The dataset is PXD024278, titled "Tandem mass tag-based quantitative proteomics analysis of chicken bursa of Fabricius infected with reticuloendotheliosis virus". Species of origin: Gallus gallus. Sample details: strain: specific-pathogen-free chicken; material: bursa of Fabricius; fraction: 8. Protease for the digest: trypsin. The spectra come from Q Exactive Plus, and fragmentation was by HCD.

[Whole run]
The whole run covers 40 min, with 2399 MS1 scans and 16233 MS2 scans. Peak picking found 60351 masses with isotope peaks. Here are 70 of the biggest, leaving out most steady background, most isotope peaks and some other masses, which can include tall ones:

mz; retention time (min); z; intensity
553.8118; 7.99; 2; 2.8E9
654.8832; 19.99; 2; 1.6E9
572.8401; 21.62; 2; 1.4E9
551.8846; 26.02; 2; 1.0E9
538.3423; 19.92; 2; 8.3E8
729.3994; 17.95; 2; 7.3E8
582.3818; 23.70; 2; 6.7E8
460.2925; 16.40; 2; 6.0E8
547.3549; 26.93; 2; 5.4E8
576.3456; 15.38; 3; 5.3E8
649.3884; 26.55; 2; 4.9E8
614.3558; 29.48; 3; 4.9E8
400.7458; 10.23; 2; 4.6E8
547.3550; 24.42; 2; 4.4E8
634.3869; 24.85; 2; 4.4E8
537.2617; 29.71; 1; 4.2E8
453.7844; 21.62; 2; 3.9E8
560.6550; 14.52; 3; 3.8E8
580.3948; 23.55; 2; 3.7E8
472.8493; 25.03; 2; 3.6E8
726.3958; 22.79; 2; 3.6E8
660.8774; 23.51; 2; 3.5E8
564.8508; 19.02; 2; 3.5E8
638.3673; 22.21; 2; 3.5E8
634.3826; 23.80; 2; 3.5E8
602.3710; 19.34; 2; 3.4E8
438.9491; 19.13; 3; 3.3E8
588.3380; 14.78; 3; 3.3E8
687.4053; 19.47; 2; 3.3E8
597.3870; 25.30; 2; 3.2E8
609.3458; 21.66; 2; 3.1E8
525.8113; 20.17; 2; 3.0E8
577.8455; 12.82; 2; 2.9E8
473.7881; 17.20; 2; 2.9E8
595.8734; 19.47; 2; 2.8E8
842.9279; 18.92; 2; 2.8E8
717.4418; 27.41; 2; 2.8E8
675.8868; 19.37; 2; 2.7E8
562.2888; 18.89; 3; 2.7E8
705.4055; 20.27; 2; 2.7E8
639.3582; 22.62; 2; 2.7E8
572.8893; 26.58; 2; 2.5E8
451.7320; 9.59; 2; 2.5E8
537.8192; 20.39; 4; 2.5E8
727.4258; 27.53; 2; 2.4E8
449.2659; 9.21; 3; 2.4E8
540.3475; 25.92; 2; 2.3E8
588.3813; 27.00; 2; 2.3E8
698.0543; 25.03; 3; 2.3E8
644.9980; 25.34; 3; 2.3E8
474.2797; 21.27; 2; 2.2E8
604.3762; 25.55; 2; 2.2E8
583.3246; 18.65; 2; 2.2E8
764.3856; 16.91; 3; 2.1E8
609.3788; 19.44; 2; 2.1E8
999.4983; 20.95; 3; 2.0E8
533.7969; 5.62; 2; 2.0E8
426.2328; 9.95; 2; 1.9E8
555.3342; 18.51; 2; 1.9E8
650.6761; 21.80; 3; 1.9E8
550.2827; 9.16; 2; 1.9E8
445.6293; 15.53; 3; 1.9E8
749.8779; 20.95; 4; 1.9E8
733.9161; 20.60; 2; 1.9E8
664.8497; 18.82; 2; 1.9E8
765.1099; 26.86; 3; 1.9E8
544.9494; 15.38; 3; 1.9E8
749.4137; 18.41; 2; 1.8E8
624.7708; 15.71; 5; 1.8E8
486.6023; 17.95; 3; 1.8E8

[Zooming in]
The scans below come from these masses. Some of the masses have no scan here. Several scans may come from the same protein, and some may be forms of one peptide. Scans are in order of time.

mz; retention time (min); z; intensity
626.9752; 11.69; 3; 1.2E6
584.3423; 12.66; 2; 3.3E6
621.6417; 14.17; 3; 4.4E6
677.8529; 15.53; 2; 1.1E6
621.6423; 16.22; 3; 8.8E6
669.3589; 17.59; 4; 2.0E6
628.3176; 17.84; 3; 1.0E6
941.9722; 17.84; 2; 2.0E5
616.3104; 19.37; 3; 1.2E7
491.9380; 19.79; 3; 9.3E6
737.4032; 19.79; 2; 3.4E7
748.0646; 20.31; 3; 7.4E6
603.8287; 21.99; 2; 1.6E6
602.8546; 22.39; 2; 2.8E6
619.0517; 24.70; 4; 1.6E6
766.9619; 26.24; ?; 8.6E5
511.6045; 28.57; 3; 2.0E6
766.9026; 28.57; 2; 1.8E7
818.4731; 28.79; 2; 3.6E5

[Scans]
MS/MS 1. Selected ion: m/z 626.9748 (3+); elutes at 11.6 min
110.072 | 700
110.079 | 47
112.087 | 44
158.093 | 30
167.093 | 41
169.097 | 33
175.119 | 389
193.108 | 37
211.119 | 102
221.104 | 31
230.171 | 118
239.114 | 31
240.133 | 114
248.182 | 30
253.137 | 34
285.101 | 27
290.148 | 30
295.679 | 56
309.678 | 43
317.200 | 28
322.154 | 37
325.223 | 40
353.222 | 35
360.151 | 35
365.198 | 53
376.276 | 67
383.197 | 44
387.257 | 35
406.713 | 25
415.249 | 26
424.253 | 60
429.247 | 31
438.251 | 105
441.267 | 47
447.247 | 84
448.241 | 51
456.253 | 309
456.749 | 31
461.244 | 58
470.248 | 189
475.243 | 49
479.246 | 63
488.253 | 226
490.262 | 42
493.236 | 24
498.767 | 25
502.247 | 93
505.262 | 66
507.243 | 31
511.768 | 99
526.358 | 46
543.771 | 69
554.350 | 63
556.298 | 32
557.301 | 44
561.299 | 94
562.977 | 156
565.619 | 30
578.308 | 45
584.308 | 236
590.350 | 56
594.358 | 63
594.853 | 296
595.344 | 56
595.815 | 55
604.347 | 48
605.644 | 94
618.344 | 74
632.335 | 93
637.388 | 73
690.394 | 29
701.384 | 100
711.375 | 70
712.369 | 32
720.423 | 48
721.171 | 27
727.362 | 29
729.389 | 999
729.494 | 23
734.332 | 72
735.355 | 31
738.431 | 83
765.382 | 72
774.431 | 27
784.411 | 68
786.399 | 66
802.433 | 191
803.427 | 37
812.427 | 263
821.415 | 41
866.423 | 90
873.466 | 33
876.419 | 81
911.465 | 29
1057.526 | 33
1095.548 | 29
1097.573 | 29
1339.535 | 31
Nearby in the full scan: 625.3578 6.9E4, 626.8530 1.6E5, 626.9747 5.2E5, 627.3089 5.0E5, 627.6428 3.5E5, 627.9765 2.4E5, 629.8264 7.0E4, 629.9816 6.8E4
Rank 1: (+229.16)-M(+31.99)QIMTHM(+15.99)PAAISDR - 60%; else (+229.16)-MQIM(+31.99)THM(+15.99)PAAISDR - 30%
Source protein: D-beta-hydroxybutyrate dehydrogenase, mitochondrial (BDH1, Q5ZJZ5)
Assignments (best match):
729.389 y7
110.072 imm. H
175.119 y1
812.427 y8-CH4SO
230.171 tag ion
240.133 int. PAA
605.644 p-CH4SO+++
561.299 y5
632.335 y6
502.247 b6++
866.423 b5
876.419 y8
765.382 b4
711.375 y7-H2O
365.198 y7++
475.243 y9-CH4SO++
112.087 imm. R-NH3
490.262 y4
360.151 y3-NH3
712.369 y7-NH3
507.243 y9++
158.093 y1-NH3
290.148 y2

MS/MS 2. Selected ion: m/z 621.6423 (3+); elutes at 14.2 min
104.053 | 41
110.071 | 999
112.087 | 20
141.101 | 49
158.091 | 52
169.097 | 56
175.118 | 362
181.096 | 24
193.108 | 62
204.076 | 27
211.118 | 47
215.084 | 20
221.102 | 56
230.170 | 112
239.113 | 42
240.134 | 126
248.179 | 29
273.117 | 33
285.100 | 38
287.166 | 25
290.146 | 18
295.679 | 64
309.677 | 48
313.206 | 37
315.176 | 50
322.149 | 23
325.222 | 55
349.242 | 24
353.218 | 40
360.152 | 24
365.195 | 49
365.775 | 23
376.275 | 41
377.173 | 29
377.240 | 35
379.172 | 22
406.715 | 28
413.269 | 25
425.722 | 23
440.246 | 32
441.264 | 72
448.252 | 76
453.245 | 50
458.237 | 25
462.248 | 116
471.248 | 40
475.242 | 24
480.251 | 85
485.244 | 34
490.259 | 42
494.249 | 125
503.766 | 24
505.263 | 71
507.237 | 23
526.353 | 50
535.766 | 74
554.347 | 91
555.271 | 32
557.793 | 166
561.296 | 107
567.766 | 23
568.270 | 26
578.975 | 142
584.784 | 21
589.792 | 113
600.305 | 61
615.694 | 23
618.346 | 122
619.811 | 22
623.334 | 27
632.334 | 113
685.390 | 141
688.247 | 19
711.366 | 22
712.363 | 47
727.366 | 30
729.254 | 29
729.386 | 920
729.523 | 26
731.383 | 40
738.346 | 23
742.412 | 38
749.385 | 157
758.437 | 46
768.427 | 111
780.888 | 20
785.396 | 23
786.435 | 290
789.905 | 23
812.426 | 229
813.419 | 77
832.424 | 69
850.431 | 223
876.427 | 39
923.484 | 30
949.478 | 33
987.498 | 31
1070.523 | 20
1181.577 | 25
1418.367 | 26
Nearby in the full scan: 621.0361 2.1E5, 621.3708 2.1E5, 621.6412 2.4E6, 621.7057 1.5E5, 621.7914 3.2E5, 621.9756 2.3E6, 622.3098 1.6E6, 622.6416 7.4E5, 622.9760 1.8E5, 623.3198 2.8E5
Rank 1: (+229.16)-M(+15.99)QIMTHM(+15.99)PAAISDR - 99%
Source protein: D-beta-hydroxybutyrate dehydrogenase, mitochondrial (BDH1, Q5ZJZ5)
Assignments:
110.071 imm. H
729.386 y7
175.118 y1
786.435 b5-CH4SO
812.426 y8-CH4SO
850.431 b5
749.385 b4
685.390 b4-CH4SO
240.134 int. PAA
494.249 b6++
618.346 b3
632.334 y6
230.170 tag ion
561.296 y5
554.347 b3-CH4SO
441.264 b2-CH4SO
505.263 b2
832.424 b5-H2O
600.305 p-CH4SO+++
169.097 int. PA
221.102 int. TH-H2O
158.091 y1-NH3
365.195 y7++
141.101 int. PA-CO
211.118 int. TH-CO
712.363 y7-NH3
490.259 y4
239.113 int. TH
104.053 imm. M
353.218 int. PAAI
876.427 y8
285.100 int. HM(+15.99)
485.244 b6-H2O++
949.478 y9-CH4SO
273.117 y2-NH3
555.271 int. PAAISD
440.246 int. PAAIS
987.498 b6
377.173 y3
568.270 b7++ iso1
360.152 y3-NH3
567.766 b7++
1070.523 b7-CH4SO
112.087 imm. R-NH3
290.146 y2

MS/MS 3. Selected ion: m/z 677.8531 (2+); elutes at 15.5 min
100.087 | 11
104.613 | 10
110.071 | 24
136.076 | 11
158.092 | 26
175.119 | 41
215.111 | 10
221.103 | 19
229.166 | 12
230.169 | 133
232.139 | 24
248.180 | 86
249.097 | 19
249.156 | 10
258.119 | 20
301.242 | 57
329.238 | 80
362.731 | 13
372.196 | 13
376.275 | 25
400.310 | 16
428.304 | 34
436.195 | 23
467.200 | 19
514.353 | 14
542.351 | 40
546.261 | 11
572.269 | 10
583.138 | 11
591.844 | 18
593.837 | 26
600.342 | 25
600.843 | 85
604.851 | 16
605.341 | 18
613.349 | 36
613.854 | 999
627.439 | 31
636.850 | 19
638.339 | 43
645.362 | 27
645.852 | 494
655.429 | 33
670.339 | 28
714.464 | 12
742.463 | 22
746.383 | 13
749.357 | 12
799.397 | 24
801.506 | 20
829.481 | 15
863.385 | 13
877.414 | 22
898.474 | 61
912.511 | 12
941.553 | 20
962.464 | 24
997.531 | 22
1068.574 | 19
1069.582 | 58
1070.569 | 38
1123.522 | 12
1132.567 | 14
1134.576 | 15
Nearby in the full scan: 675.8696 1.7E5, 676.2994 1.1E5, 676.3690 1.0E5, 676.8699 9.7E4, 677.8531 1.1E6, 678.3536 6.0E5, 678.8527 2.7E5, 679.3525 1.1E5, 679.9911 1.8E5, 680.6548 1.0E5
Rank 1: (+229.16)-VVNISSM(+15.99)M(+15.99)GR - 90%
Source protein: D-beta-hydroxybutyrate dehydrogenase, mitochondrial (BDH1, Q5ZJZ5)
Assignments:
645.852 p-CH4SO++
230.169 tag ion
329.238 b1
301.242 a1
175.119 y1
542.351 b3
428.304 b2
655.429 b4
627.439 a4
158.092 y1-NH3
232.139 y2
962.464 y9-CH4SO
742.463 b5
400.310 a2
514.353 a3
714.464 a5
749.357 y7-CH4SO
215.111 y2-NH3

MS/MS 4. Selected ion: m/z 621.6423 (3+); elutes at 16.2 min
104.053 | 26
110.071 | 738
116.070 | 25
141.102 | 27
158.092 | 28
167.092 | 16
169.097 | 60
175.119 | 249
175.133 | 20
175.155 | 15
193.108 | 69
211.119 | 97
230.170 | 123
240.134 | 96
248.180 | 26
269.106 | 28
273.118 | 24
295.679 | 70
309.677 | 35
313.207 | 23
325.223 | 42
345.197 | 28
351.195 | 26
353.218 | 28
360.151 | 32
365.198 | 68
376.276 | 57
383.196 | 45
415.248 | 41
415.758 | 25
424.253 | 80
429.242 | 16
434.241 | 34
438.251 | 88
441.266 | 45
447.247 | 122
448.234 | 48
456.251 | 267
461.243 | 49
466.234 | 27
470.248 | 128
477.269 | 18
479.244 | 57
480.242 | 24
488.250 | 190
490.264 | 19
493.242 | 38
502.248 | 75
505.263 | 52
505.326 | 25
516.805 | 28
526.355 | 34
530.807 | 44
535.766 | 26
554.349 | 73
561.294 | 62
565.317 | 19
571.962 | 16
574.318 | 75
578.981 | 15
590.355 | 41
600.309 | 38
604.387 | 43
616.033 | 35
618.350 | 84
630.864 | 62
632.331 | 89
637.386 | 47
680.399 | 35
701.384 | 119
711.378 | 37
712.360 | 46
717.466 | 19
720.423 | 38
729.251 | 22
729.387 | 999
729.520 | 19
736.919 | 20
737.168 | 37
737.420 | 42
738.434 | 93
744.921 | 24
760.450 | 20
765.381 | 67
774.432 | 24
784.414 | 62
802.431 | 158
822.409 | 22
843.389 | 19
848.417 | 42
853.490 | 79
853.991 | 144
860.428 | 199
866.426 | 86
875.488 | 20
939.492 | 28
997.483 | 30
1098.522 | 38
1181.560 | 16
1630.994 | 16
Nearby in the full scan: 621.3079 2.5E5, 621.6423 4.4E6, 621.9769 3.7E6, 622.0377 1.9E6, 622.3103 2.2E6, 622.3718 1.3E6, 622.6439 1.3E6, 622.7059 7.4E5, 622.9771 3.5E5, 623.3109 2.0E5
Same precursor as scan 2, but 2 min later. A modification may sit on another residue here, which would move the fragments between the two sites. Recurring here: scan 2's b2, b3, y1, y4, y5, y6, y7 and y7++.
Rank 1: (+229.16)-M(+15.99)QIM(+15.99)THMPAAISDR - 99%
Source protein: D-beta-hydroxybutyrate dehydrogenase, mitochondrial (BDH1, Q5ZJZ5)
Assignments:
729.387 y7
110.071 imm. H
175.119 y1
860.428 y8
802.431 b5-CH4SO
230.170 tag ion
701.384 b4-CH4SO
240.134 int. PAA
632.331 y6
866.426 b5
618.350 b3
502.248 b6++
554.349 b3-CH4SO
365.198 y7++
765.381 b4
561.294 y5
169.097 int. PA
505.263 b2
712.360 y7-NH3
441.266 b2-CH4SO
848.417 b5-H2O
590.355 a3
493.242 b6-H2O++
1098.522 y10
600.309 p-CH4SO+++
711.378 y7-H2O
360.151 y3-NH3
997.483 y9
939.492 b6-CH4SO
269.106 int. HM
353.218 int. PAAI
158.092 y1-NH3
141.102 int. PA-CO
104.053 imm. M
273.118 y2-NH3
843.389 y8-NH3
490.264 y4
477.269 a2

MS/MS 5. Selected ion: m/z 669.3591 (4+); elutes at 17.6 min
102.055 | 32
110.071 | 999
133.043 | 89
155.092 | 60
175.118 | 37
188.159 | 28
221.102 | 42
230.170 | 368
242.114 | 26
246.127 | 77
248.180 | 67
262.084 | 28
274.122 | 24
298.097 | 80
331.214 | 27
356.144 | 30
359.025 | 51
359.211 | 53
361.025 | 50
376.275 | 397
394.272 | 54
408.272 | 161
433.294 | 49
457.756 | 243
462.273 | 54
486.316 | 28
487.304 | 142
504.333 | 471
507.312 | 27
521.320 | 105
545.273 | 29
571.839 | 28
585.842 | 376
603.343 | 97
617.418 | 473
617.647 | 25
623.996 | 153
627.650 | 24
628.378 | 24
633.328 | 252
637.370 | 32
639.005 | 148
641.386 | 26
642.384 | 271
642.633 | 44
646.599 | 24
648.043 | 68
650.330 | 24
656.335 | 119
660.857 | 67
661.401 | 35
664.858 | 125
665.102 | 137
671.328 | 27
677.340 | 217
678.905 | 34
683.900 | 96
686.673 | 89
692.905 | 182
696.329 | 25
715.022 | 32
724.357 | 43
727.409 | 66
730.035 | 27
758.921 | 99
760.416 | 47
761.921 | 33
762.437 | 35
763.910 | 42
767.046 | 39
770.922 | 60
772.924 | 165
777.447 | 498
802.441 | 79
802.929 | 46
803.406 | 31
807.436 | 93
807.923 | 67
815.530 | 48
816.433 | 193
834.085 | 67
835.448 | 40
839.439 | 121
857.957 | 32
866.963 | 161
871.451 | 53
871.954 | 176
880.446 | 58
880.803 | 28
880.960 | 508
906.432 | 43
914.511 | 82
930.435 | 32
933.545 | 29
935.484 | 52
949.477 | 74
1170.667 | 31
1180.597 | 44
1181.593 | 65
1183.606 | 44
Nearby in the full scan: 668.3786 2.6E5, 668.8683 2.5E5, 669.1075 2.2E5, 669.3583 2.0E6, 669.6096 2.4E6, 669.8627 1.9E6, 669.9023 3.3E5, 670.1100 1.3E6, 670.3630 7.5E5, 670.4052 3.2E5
Rank 1: (+229.16)-EVK(+229.16)PEEITC(+57.02)SEHC(+57.02)LQK(+229.16) - 99%
Source protein: Mitochondrial import inner membrane translocase subunit Tim9 (TIMM9, Q5ZIR8)
Assignments:
110.071 imm. H
880.960 b11++
777.447 y4
617.418 y3
504.333 y2
376.275 y1
585.842 b6++
230.170 tag ion
642.384 b7++
633.328 b12+++
457.756 y5++
816.433 b10++
692.905 b8++
871.954 b11-H2O++
772.924 b9++
408.272 b3++
487.304 y2-NH3
665.102 p-NH3++++
664.858 p-H2O++++
521.320 b5++
683.900 b8-H2O++
807.436 b10-H2O++
686.673 b13+++
133.043 imm. C(cam)
914.511 y5
298.097 int. HC(+57.02)
246.127 int. C(+57.02)L-CO
949.477 b12++
807.923 b10-NH3++
359.211 b1
815.530 b3
760.416 y4-NH3
724.357 b14+++
763.910 b9-H2O++
767.046 b15+++
102.055 imm. E
930.435 y13++
1170.667 b6
356.144 int. PEE
545.273 y11+++
262.084 int. TC(+57.02)
331.214 a1
696.329 y9++
274.122 int. C(+57.02)L

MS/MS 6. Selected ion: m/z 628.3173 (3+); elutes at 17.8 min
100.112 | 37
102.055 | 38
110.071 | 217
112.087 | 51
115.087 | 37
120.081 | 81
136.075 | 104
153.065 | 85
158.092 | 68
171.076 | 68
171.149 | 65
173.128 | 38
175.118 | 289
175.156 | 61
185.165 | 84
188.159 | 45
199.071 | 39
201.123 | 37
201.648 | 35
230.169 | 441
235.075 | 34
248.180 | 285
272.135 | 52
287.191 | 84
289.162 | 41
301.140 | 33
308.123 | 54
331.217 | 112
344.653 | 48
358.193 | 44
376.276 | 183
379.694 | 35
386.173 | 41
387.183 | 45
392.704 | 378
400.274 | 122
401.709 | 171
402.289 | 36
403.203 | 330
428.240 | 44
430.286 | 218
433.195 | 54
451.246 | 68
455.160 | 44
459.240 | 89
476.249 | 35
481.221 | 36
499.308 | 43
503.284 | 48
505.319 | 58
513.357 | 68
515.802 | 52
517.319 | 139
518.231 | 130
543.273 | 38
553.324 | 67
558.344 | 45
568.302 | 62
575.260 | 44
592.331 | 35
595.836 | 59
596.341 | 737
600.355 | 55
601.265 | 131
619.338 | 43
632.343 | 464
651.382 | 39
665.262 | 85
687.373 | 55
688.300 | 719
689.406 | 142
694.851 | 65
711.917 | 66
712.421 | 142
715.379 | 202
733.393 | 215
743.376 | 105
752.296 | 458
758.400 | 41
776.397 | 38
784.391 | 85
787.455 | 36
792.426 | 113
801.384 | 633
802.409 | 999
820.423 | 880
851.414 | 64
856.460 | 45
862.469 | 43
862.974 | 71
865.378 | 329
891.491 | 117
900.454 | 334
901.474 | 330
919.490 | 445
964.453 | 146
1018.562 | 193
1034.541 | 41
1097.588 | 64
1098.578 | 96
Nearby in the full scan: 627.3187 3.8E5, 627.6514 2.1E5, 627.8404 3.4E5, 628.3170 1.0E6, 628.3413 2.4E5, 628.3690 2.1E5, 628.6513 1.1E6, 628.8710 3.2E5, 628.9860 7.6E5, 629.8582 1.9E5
Rank 1: (+229.16)-TVSDTSVVLSM(+15.99)DNNR - 99%
Source protein: a variant or close relative of IF rod domain-containing protein (KRT75L1, A0A8V1A315)
Assignments:
802.409 b6-H2O
820.423 b6
688.300 y6-CH4SO
801.384 y7-CH4SO
632.343 b4
752.296 y6
919.490 b7
230.169 tag ion
900.454 y8-CH4SO
403.203 y3
901.474 b7-H2O
865.378 y7
175.118 y1
430.286 b2
733.393 b5
715.379 b5-H2O
1018.562 b8
964.453 y8
517.319 b3
601.265 y5-CH4SO
518.231 y4
891.491 a7
792.426 a6
331.217 b1
665.262 y5
158.092 y1-NH3
433.195 y7++
272.135 y2-NH3
112.087 imm. R-NH3
499.308 b3-H2O
386.173 y3-NH3
289.162 y2
173.128 int. LS-CO
201.123 int. LS
402.289 a2
235.075 int. SM(+15.99)

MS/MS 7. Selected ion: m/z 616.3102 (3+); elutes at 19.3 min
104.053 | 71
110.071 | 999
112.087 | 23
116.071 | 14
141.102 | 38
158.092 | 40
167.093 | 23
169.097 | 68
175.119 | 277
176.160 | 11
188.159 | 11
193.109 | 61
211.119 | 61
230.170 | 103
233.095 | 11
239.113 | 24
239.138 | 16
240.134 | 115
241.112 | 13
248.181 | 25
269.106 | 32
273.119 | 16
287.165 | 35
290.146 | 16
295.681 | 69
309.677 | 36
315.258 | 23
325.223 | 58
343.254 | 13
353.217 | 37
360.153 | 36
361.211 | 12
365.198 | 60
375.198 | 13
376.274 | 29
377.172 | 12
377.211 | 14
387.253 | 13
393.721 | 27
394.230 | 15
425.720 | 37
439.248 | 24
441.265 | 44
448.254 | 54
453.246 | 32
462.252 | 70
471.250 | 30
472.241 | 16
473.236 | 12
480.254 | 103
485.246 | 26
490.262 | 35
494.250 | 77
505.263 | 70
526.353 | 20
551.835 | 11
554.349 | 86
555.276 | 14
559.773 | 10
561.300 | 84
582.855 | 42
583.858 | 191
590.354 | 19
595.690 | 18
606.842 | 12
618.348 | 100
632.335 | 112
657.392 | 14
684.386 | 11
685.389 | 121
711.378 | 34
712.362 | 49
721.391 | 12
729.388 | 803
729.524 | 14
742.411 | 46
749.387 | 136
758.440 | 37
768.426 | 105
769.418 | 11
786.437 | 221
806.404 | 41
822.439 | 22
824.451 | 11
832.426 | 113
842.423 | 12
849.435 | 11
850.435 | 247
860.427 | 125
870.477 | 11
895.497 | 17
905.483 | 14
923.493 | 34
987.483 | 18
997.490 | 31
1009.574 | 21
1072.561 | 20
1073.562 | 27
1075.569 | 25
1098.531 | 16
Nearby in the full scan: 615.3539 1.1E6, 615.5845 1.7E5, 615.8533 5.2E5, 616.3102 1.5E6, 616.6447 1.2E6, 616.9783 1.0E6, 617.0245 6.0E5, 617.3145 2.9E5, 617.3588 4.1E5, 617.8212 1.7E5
Against scan 2, the neutral mass is about 16.00 Da lighter. Shared peaks include that scan's b6++, y1, y2, y4, y5, y6, y7 and y7++. Shifted by that mass, divided by the ion's charge: scan 2's b7++ to 559.773, y8 to 860.427.
Rank 1: (+229.16)-M(+15.99)QIMTHMPAAISDR - 99%
Source protein: D-beta-hydroxybutyrate dehydrogenase, mitochondrial (BDH1, Q5ZJZ5)
Assignments:
110.071 imm. H
729.388 y7
175.119 y1
850.435 b5
786.437 b5-CH4SO
749.387 b4
860.427 y8
685.389 b4-CH4SO
240.134 int. PAA
832.426 b5-H2O
632.335 y6
230.170 tag ion
618.348 b3
554.349 b3-CH4SO
561.300 y5
494.250 b6++
104.053 imm. M
505.263 b2
169.097 int. PA
211.119 int. TH-CO
365.198 y7++
712.362 y7-NH3
441.265 b2-CH4SO
158.092 y1-NH3
141.102 int. PA-CO
353.217 int. PAAI
360.153 y3-NH3
490.262 y4
711.378 y7-H2O
923.493 b6-CH4SO
269.106 int. HM
997.490 y9
485.246 b6-H2O++
239.113 int. TH
112.087 imm. R-NH3
822.439 a5
590.354 a3
987.483 b6
1098.531 y10
273.119 y2-NH3
290.146 y2
555.276 int. PAAISD
241.112 int. HM-CO
721.391 a4
473.236 y4-NH3
842.423 y8-H2O
233.095 int. MT
559.773 b7++

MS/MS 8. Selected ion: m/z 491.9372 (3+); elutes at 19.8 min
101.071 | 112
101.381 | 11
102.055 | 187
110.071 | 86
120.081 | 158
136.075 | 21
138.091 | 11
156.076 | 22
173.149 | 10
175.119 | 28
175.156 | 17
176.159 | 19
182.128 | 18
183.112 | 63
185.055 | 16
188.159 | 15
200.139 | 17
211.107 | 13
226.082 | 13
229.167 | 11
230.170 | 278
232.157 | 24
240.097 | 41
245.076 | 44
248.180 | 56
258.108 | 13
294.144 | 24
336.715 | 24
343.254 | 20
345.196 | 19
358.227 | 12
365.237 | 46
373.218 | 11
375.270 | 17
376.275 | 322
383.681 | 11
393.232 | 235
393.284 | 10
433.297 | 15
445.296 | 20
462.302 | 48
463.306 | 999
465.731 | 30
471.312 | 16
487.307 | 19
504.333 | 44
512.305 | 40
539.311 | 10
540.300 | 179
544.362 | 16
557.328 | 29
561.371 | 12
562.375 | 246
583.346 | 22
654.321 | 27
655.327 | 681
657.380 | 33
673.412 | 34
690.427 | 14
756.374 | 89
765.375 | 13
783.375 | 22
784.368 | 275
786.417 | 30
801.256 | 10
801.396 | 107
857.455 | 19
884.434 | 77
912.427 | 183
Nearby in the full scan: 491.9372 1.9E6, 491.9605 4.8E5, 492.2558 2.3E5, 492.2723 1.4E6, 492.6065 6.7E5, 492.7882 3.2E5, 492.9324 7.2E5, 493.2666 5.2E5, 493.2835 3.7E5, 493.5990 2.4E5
Rank 1: (+229.16)-YFDEQVSK(+229.16) - 99%
Source protein: D-beta-hydroxybutyrate dehydrogenase, mitochondrial (BDH1, Q5ZJZ5)
Assignments:
463.306 y2
655.327 b3
376.275 y1
230.170 tag ion
784.368 b4
562.375 y3
393.232 b1
102.055 imm. E
912.427 b5
540.300 b2
120.081 imm. F
101.071 imm. Q
756.374 a4
884.434 a5
365.237 a1
245.076 int. DE
240.097 int. EQ-H2O
512.305 a2
673.412 y4-NH3
336.715 y4-H2O++
232.157 y2++
136.075 imm. Y
445.296 y2-H2O
544.362 y3-H2O
690.427 y4
258.108 int. EQ

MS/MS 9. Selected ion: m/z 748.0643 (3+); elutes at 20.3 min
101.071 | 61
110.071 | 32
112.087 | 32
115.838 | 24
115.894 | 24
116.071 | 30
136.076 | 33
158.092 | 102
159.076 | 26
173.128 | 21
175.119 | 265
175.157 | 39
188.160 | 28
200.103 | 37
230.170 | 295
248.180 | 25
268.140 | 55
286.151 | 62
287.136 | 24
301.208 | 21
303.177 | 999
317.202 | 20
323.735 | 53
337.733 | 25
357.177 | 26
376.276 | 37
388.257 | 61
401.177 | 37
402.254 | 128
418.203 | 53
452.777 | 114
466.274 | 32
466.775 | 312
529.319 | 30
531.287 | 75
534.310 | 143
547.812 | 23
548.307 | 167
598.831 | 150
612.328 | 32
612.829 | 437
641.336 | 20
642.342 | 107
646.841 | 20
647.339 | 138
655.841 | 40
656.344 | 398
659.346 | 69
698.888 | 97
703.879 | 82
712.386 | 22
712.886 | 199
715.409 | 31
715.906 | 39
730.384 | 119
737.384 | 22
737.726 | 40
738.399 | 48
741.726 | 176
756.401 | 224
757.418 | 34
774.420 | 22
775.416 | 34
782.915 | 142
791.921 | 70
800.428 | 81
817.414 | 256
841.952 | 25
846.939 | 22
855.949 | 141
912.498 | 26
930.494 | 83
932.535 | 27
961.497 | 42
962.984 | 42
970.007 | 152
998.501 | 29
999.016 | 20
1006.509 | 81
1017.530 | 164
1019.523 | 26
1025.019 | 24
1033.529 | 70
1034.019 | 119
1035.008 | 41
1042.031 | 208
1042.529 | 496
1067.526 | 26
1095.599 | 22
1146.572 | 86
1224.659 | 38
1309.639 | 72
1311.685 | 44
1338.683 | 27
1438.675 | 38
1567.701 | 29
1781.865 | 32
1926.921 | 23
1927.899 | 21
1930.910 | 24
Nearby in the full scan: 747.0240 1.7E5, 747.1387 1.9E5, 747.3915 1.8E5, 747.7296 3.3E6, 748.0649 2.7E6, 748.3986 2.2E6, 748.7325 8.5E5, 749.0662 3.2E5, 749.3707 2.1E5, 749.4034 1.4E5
Rank 1: unassigned

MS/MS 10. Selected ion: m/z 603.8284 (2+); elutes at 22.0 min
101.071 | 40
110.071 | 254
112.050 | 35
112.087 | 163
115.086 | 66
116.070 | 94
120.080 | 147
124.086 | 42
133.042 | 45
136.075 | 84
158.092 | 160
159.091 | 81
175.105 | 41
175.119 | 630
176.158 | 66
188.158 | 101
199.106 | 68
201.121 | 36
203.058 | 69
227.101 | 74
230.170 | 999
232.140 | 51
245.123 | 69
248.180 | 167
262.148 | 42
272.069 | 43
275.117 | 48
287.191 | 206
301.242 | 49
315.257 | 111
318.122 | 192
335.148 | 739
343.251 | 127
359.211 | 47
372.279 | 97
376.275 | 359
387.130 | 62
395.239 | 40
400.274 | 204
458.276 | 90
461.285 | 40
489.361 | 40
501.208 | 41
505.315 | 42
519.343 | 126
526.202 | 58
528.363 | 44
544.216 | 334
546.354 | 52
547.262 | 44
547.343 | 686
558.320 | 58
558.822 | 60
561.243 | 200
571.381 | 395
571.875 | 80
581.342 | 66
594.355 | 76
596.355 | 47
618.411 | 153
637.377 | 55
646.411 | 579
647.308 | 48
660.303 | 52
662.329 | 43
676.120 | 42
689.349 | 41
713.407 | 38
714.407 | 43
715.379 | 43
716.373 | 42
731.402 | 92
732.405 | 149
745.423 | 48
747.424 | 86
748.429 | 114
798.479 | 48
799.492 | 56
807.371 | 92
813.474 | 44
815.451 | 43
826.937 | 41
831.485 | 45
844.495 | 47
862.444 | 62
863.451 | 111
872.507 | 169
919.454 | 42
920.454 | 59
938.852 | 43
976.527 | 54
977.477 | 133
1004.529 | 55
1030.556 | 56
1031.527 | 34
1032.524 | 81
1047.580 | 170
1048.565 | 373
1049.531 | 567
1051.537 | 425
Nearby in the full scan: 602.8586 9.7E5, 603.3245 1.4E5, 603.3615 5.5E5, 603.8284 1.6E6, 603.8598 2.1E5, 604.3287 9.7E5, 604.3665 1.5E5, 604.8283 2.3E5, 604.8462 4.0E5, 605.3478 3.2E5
Rank 1: (+229.16)-GLFVPEC(+57.02)R - 99%
Source protein: Solute carrier family 11 (proton-coupled divalent metal ion transporters), member 2 (SLC11A2, A0A8V1A112)
Assignments:
230.170 tag ion
335.148 y2
547.343 b3
175.119 y1
646.411 b4
544.216 y4-NH3
287.191 b1
400.274 b2
561.243 y4
318.122 y2-NH3
872.507 b6
112.087 imm. R-NH3
158.092 y1-NH3
618.411 a4
120.080 imm. F
519.343 a3
372.279 a2
807.371 y6
1032.524 b7
387.130 int. PEC(+57.02)
920.454 y7
660.303 y5
133.042 imm. C(cam)

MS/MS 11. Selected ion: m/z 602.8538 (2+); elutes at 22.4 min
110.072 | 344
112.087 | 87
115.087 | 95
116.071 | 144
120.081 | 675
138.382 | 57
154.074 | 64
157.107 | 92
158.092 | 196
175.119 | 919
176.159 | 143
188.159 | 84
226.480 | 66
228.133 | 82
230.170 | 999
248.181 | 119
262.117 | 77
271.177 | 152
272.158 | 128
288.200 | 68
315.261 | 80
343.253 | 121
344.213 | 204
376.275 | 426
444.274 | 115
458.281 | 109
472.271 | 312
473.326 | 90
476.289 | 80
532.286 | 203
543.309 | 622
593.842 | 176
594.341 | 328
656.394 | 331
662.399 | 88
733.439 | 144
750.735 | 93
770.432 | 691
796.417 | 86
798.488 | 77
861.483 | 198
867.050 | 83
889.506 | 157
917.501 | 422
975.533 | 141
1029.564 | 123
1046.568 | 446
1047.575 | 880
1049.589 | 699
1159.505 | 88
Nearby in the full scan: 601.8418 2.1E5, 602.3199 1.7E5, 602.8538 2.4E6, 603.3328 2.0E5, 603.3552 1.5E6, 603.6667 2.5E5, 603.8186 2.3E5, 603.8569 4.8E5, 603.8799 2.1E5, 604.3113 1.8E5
Rank 1: (+229.16)-NQAINFLR - 99%
Source protein: Charged multivesicular body protein 1b (CHMP1B, Q5ZKX1)
Assignments:
230.170 tag ion
175.119 y1
770.432 b5
120.081 imm. F
543.309 b3
917.501 b6
656.394 b4
594.341 p-NH3++
472.271 b2
344.213 b1
532.286 y4-NH3
861.483 y7
158.092 y1-NH3
593.842 p-H2O++
889.506 a6
271.177 y2-NH3
733.439 y6
444.274 a2
157.107 y1-H2O
662.399 y5
112.087 imm. R-NH3
228.133 int. IN
262.117 int. NF
288.200 y2

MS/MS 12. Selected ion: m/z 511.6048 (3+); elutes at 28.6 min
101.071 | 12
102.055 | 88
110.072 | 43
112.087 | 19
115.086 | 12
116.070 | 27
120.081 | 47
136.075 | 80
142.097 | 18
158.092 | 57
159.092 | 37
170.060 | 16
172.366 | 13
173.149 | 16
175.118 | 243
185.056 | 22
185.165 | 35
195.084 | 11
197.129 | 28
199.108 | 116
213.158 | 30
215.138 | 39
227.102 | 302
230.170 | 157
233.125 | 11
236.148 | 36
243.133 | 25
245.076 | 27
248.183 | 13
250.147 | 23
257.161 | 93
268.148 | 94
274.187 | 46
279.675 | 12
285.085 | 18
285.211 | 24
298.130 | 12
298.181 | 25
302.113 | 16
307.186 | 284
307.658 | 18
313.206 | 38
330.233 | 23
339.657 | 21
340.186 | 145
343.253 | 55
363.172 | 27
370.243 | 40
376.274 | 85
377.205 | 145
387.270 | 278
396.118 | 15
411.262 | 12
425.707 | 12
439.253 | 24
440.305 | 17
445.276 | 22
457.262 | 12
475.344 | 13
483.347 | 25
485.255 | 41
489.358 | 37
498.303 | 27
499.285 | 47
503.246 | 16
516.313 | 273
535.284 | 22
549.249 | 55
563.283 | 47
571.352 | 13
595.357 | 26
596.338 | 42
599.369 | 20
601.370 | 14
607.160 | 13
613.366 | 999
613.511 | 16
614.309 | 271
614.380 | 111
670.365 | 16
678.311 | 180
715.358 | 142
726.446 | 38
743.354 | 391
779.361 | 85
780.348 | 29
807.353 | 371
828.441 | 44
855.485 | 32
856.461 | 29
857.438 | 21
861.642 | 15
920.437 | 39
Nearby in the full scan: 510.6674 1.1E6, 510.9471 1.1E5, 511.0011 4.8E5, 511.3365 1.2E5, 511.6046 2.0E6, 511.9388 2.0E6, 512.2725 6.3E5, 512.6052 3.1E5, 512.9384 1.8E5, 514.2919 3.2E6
Rank 1: (+229.16)-M(+15.99)WDELPEIVR - 99%
Source protein: D-beta-hydroxybutyrate dehydrogenase, mitochondrial (BDH1, Q5ZJZ5)
Assignments:
613.366 y5
743.354 b4-CH4SO
807.353 b4
227.102 int. PE
307.186 y5++
387.270 y3
516.313 y4
614.309 b3-CH4SO
175.118 y1
678.311 b3
230.170 tag ion
340.186 int. ELP
377.205 b1
199.108 int. PE-CO
257.161 y2-NH3
102.055 imm. E
779.361 a4
158.092 y1-NH3
563.283 b2
499.285 y4-NH3
274.187 y2
596.338 y5-NH3
370.243 y3-NH3
215.138 int. EL-CO
920.437 b5
726.446 y6
159.092 imm. W
185.165 int. IV-CO
855.485 y7
213.158 int. IV
245.076 int. DE
498.303 y4-H2O
595.357 y5-H2O
243.133 int. EL
298.181 y5-H2O++
439.253 int. PEIV
250.147 y4-NH3++
535.284 a2
112.087 imm. R-NH3
302.113 int. WD

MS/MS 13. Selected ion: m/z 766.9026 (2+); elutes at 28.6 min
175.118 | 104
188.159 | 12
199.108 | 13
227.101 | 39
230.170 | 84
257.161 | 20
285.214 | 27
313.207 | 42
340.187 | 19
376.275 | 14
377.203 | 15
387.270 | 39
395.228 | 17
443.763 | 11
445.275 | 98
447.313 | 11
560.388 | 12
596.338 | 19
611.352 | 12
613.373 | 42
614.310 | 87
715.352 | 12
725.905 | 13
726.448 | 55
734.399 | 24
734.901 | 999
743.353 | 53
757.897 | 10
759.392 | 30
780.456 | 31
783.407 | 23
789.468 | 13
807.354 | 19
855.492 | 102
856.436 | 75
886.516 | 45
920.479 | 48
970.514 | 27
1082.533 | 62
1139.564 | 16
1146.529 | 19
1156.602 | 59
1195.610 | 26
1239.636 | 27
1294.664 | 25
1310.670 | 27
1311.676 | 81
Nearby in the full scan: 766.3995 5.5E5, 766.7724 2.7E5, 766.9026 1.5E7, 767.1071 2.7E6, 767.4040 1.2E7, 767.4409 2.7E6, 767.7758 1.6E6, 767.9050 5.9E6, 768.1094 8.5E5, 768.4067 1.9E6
The same neutral mass as scan 12, at another charge and at about the same time. Shared peaks include that scan's b1, b4, y1, y3, y5, y6 and y7.
Rank 1: (+229.16)-M(+15.99)WDELPEIVR - 99%
Source protein: D-beta-hydroxybutyrate dehydrogenase, mitochondrial (BDH1, Q5ZJZ5)
Assignments:
734.901 p-CH4SO++
175.118 y1
855.492 y7
614.310 b3-CH4SO
230.170 tag ion
856.436 b5-CH4SO
1082.533 b7-CH4SO
1156.602 y9
726.448 y6
743.353 b4-CH4SO
613.373 y5
387.270 y3
970.514 y8
1195.610 b8-CH4SO
257.161 y2-NH3
596.338 y5-NH3
340.187 int. ELP
807.354 b4
1146.529 b7
1139.564 y9-NH3
377.203 b1
757.897 p-H2O++

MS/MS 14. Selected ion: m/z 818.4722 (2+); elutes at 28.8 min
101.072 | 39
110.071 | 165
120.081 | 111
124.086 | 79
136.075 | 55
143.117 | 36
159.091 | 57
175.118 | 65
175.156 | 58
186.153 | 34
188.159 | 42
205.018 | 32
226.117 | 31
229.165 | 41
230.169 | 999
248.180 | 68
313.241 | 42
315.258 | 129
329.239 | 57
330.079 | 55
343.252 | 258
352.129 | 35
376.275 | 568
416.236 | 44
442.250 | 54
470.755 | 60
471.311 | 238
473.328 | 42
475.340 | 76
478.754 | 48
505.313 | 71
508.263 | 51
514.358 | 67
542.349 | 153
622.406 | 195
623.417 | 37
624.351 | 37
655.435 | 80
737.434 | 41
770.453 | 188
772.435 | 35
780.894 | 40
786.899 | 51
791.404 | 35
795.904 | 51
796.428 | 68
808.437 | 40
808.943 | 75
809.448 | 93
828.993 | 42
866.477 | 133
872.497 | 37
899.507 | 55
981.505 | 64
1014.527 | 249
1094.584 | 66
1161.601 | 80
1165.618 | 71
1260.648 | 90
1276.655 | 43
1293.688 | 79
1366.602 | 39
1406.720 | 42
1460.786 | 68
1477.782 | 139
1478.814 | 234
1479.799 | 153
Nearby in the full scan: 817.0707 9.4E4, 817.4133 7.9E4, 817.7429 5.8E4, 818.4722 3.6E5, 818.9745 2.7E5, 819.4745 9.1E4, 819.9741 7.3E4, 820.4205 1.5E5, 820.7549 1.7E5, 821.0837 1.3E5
Rank 1: (+229.16)-LQALDEDFVK(+229.16) - 99%
Source protein: Hyaluronan mediated motility receptor (HMMR, A0A8V0YBZ2)
Assignments:
230.169 tag ion
376.275 y1
343.252 b1
1014.527 b7
471.311 b2
622.406 y3
770.453 b5
542.349 b3
866.477 y5
315.258 a1
120.081 imm. F
1260.648 b9
655.435 b4
1161.601 b8
1293.688 y9
475.340 y2
1165.618 y8
514.358 a3
1094.584 y7
981.505 y6
899.507 b6
1276.655 y9-NH3
737.434 y4
101.072 imm. Q

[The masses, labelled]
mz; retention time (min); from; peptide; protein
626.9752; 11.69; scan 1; (+229.16)-M(+31.99)QIMTHM(+15.99)PAAISDR (site uncertain); BDH1
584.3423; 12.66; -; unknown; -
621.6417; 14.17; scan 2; (+229.16)-M(+15.99)QIMTHM(+15.99)PAAISDR; BDH1
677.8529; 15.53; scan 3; (+229.16)-VVNISSM(+15.99)M(+15.99)GR; BDH1
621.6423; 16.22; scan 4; (+229.16)-M(+15.99)QIM(+15.99)THMPAAISDR; BDH1
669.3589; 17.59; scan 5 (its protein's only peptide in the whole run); (+229.16)-EVK(+229.16)PEEITC(+57.02)SEHC(+57.02)LQK(+229.16); TIMM9 (rests on one peptide)
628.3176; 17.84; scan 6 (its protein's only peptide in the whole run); (+229.16)-TVSDTSVVLSM(+15.99)DNNR; a variant or close relative of KRT75L1 (rests on one peptide)
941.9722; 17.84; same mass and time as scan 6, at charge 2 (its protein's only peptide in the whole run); (+229.16)-TVSDTSVVLSM(+15.99)DNNR; a variant or close relative of KRT75L1 (rests on one peptide)
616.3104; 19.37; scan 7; (+229.16)-M(+15.99)QIMTHMPAAISDR; BDH1
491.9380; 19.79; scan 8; (+229.16)-YFDEQVSK(+229.16); BDH1
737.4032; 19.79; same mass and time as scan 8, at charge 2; (+229.16)-YFDEQVSK(+229.16); BDH1
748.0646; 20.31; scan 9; unknown; -
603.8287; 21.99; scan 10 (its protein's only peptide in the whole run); (+229.16)-GLFVPEC(+57.02)R; SLC11A2 (rests on one peptide)
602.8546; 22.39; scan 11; (+229.16)-NQAINFLR; CHMP1B
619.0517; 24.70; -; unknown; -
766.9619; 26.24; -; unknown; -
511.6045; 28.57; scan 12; (+229.16)-M(+15.99)WDELPEIVR; BDH1
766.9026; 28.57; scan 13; (+229.16)-M(+15.99)WDELPEIVR; BDH1
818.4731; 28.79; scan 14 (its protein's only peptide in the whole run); (+229.16)-LQALDEDFVK(+229.16); HMMR (rests on one peptide)

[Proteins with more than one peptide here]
- Scans 1, 2, 3, 4, 7, 8, 12 and 13: 4 peptides of D-beta-hydroxybutyrate dehydrogenase, mitochondrial (BDH1, Q5ZJZ5). These scans cover residues 186-195, 256-265, 272-279 and 322-335 of its 339 residues.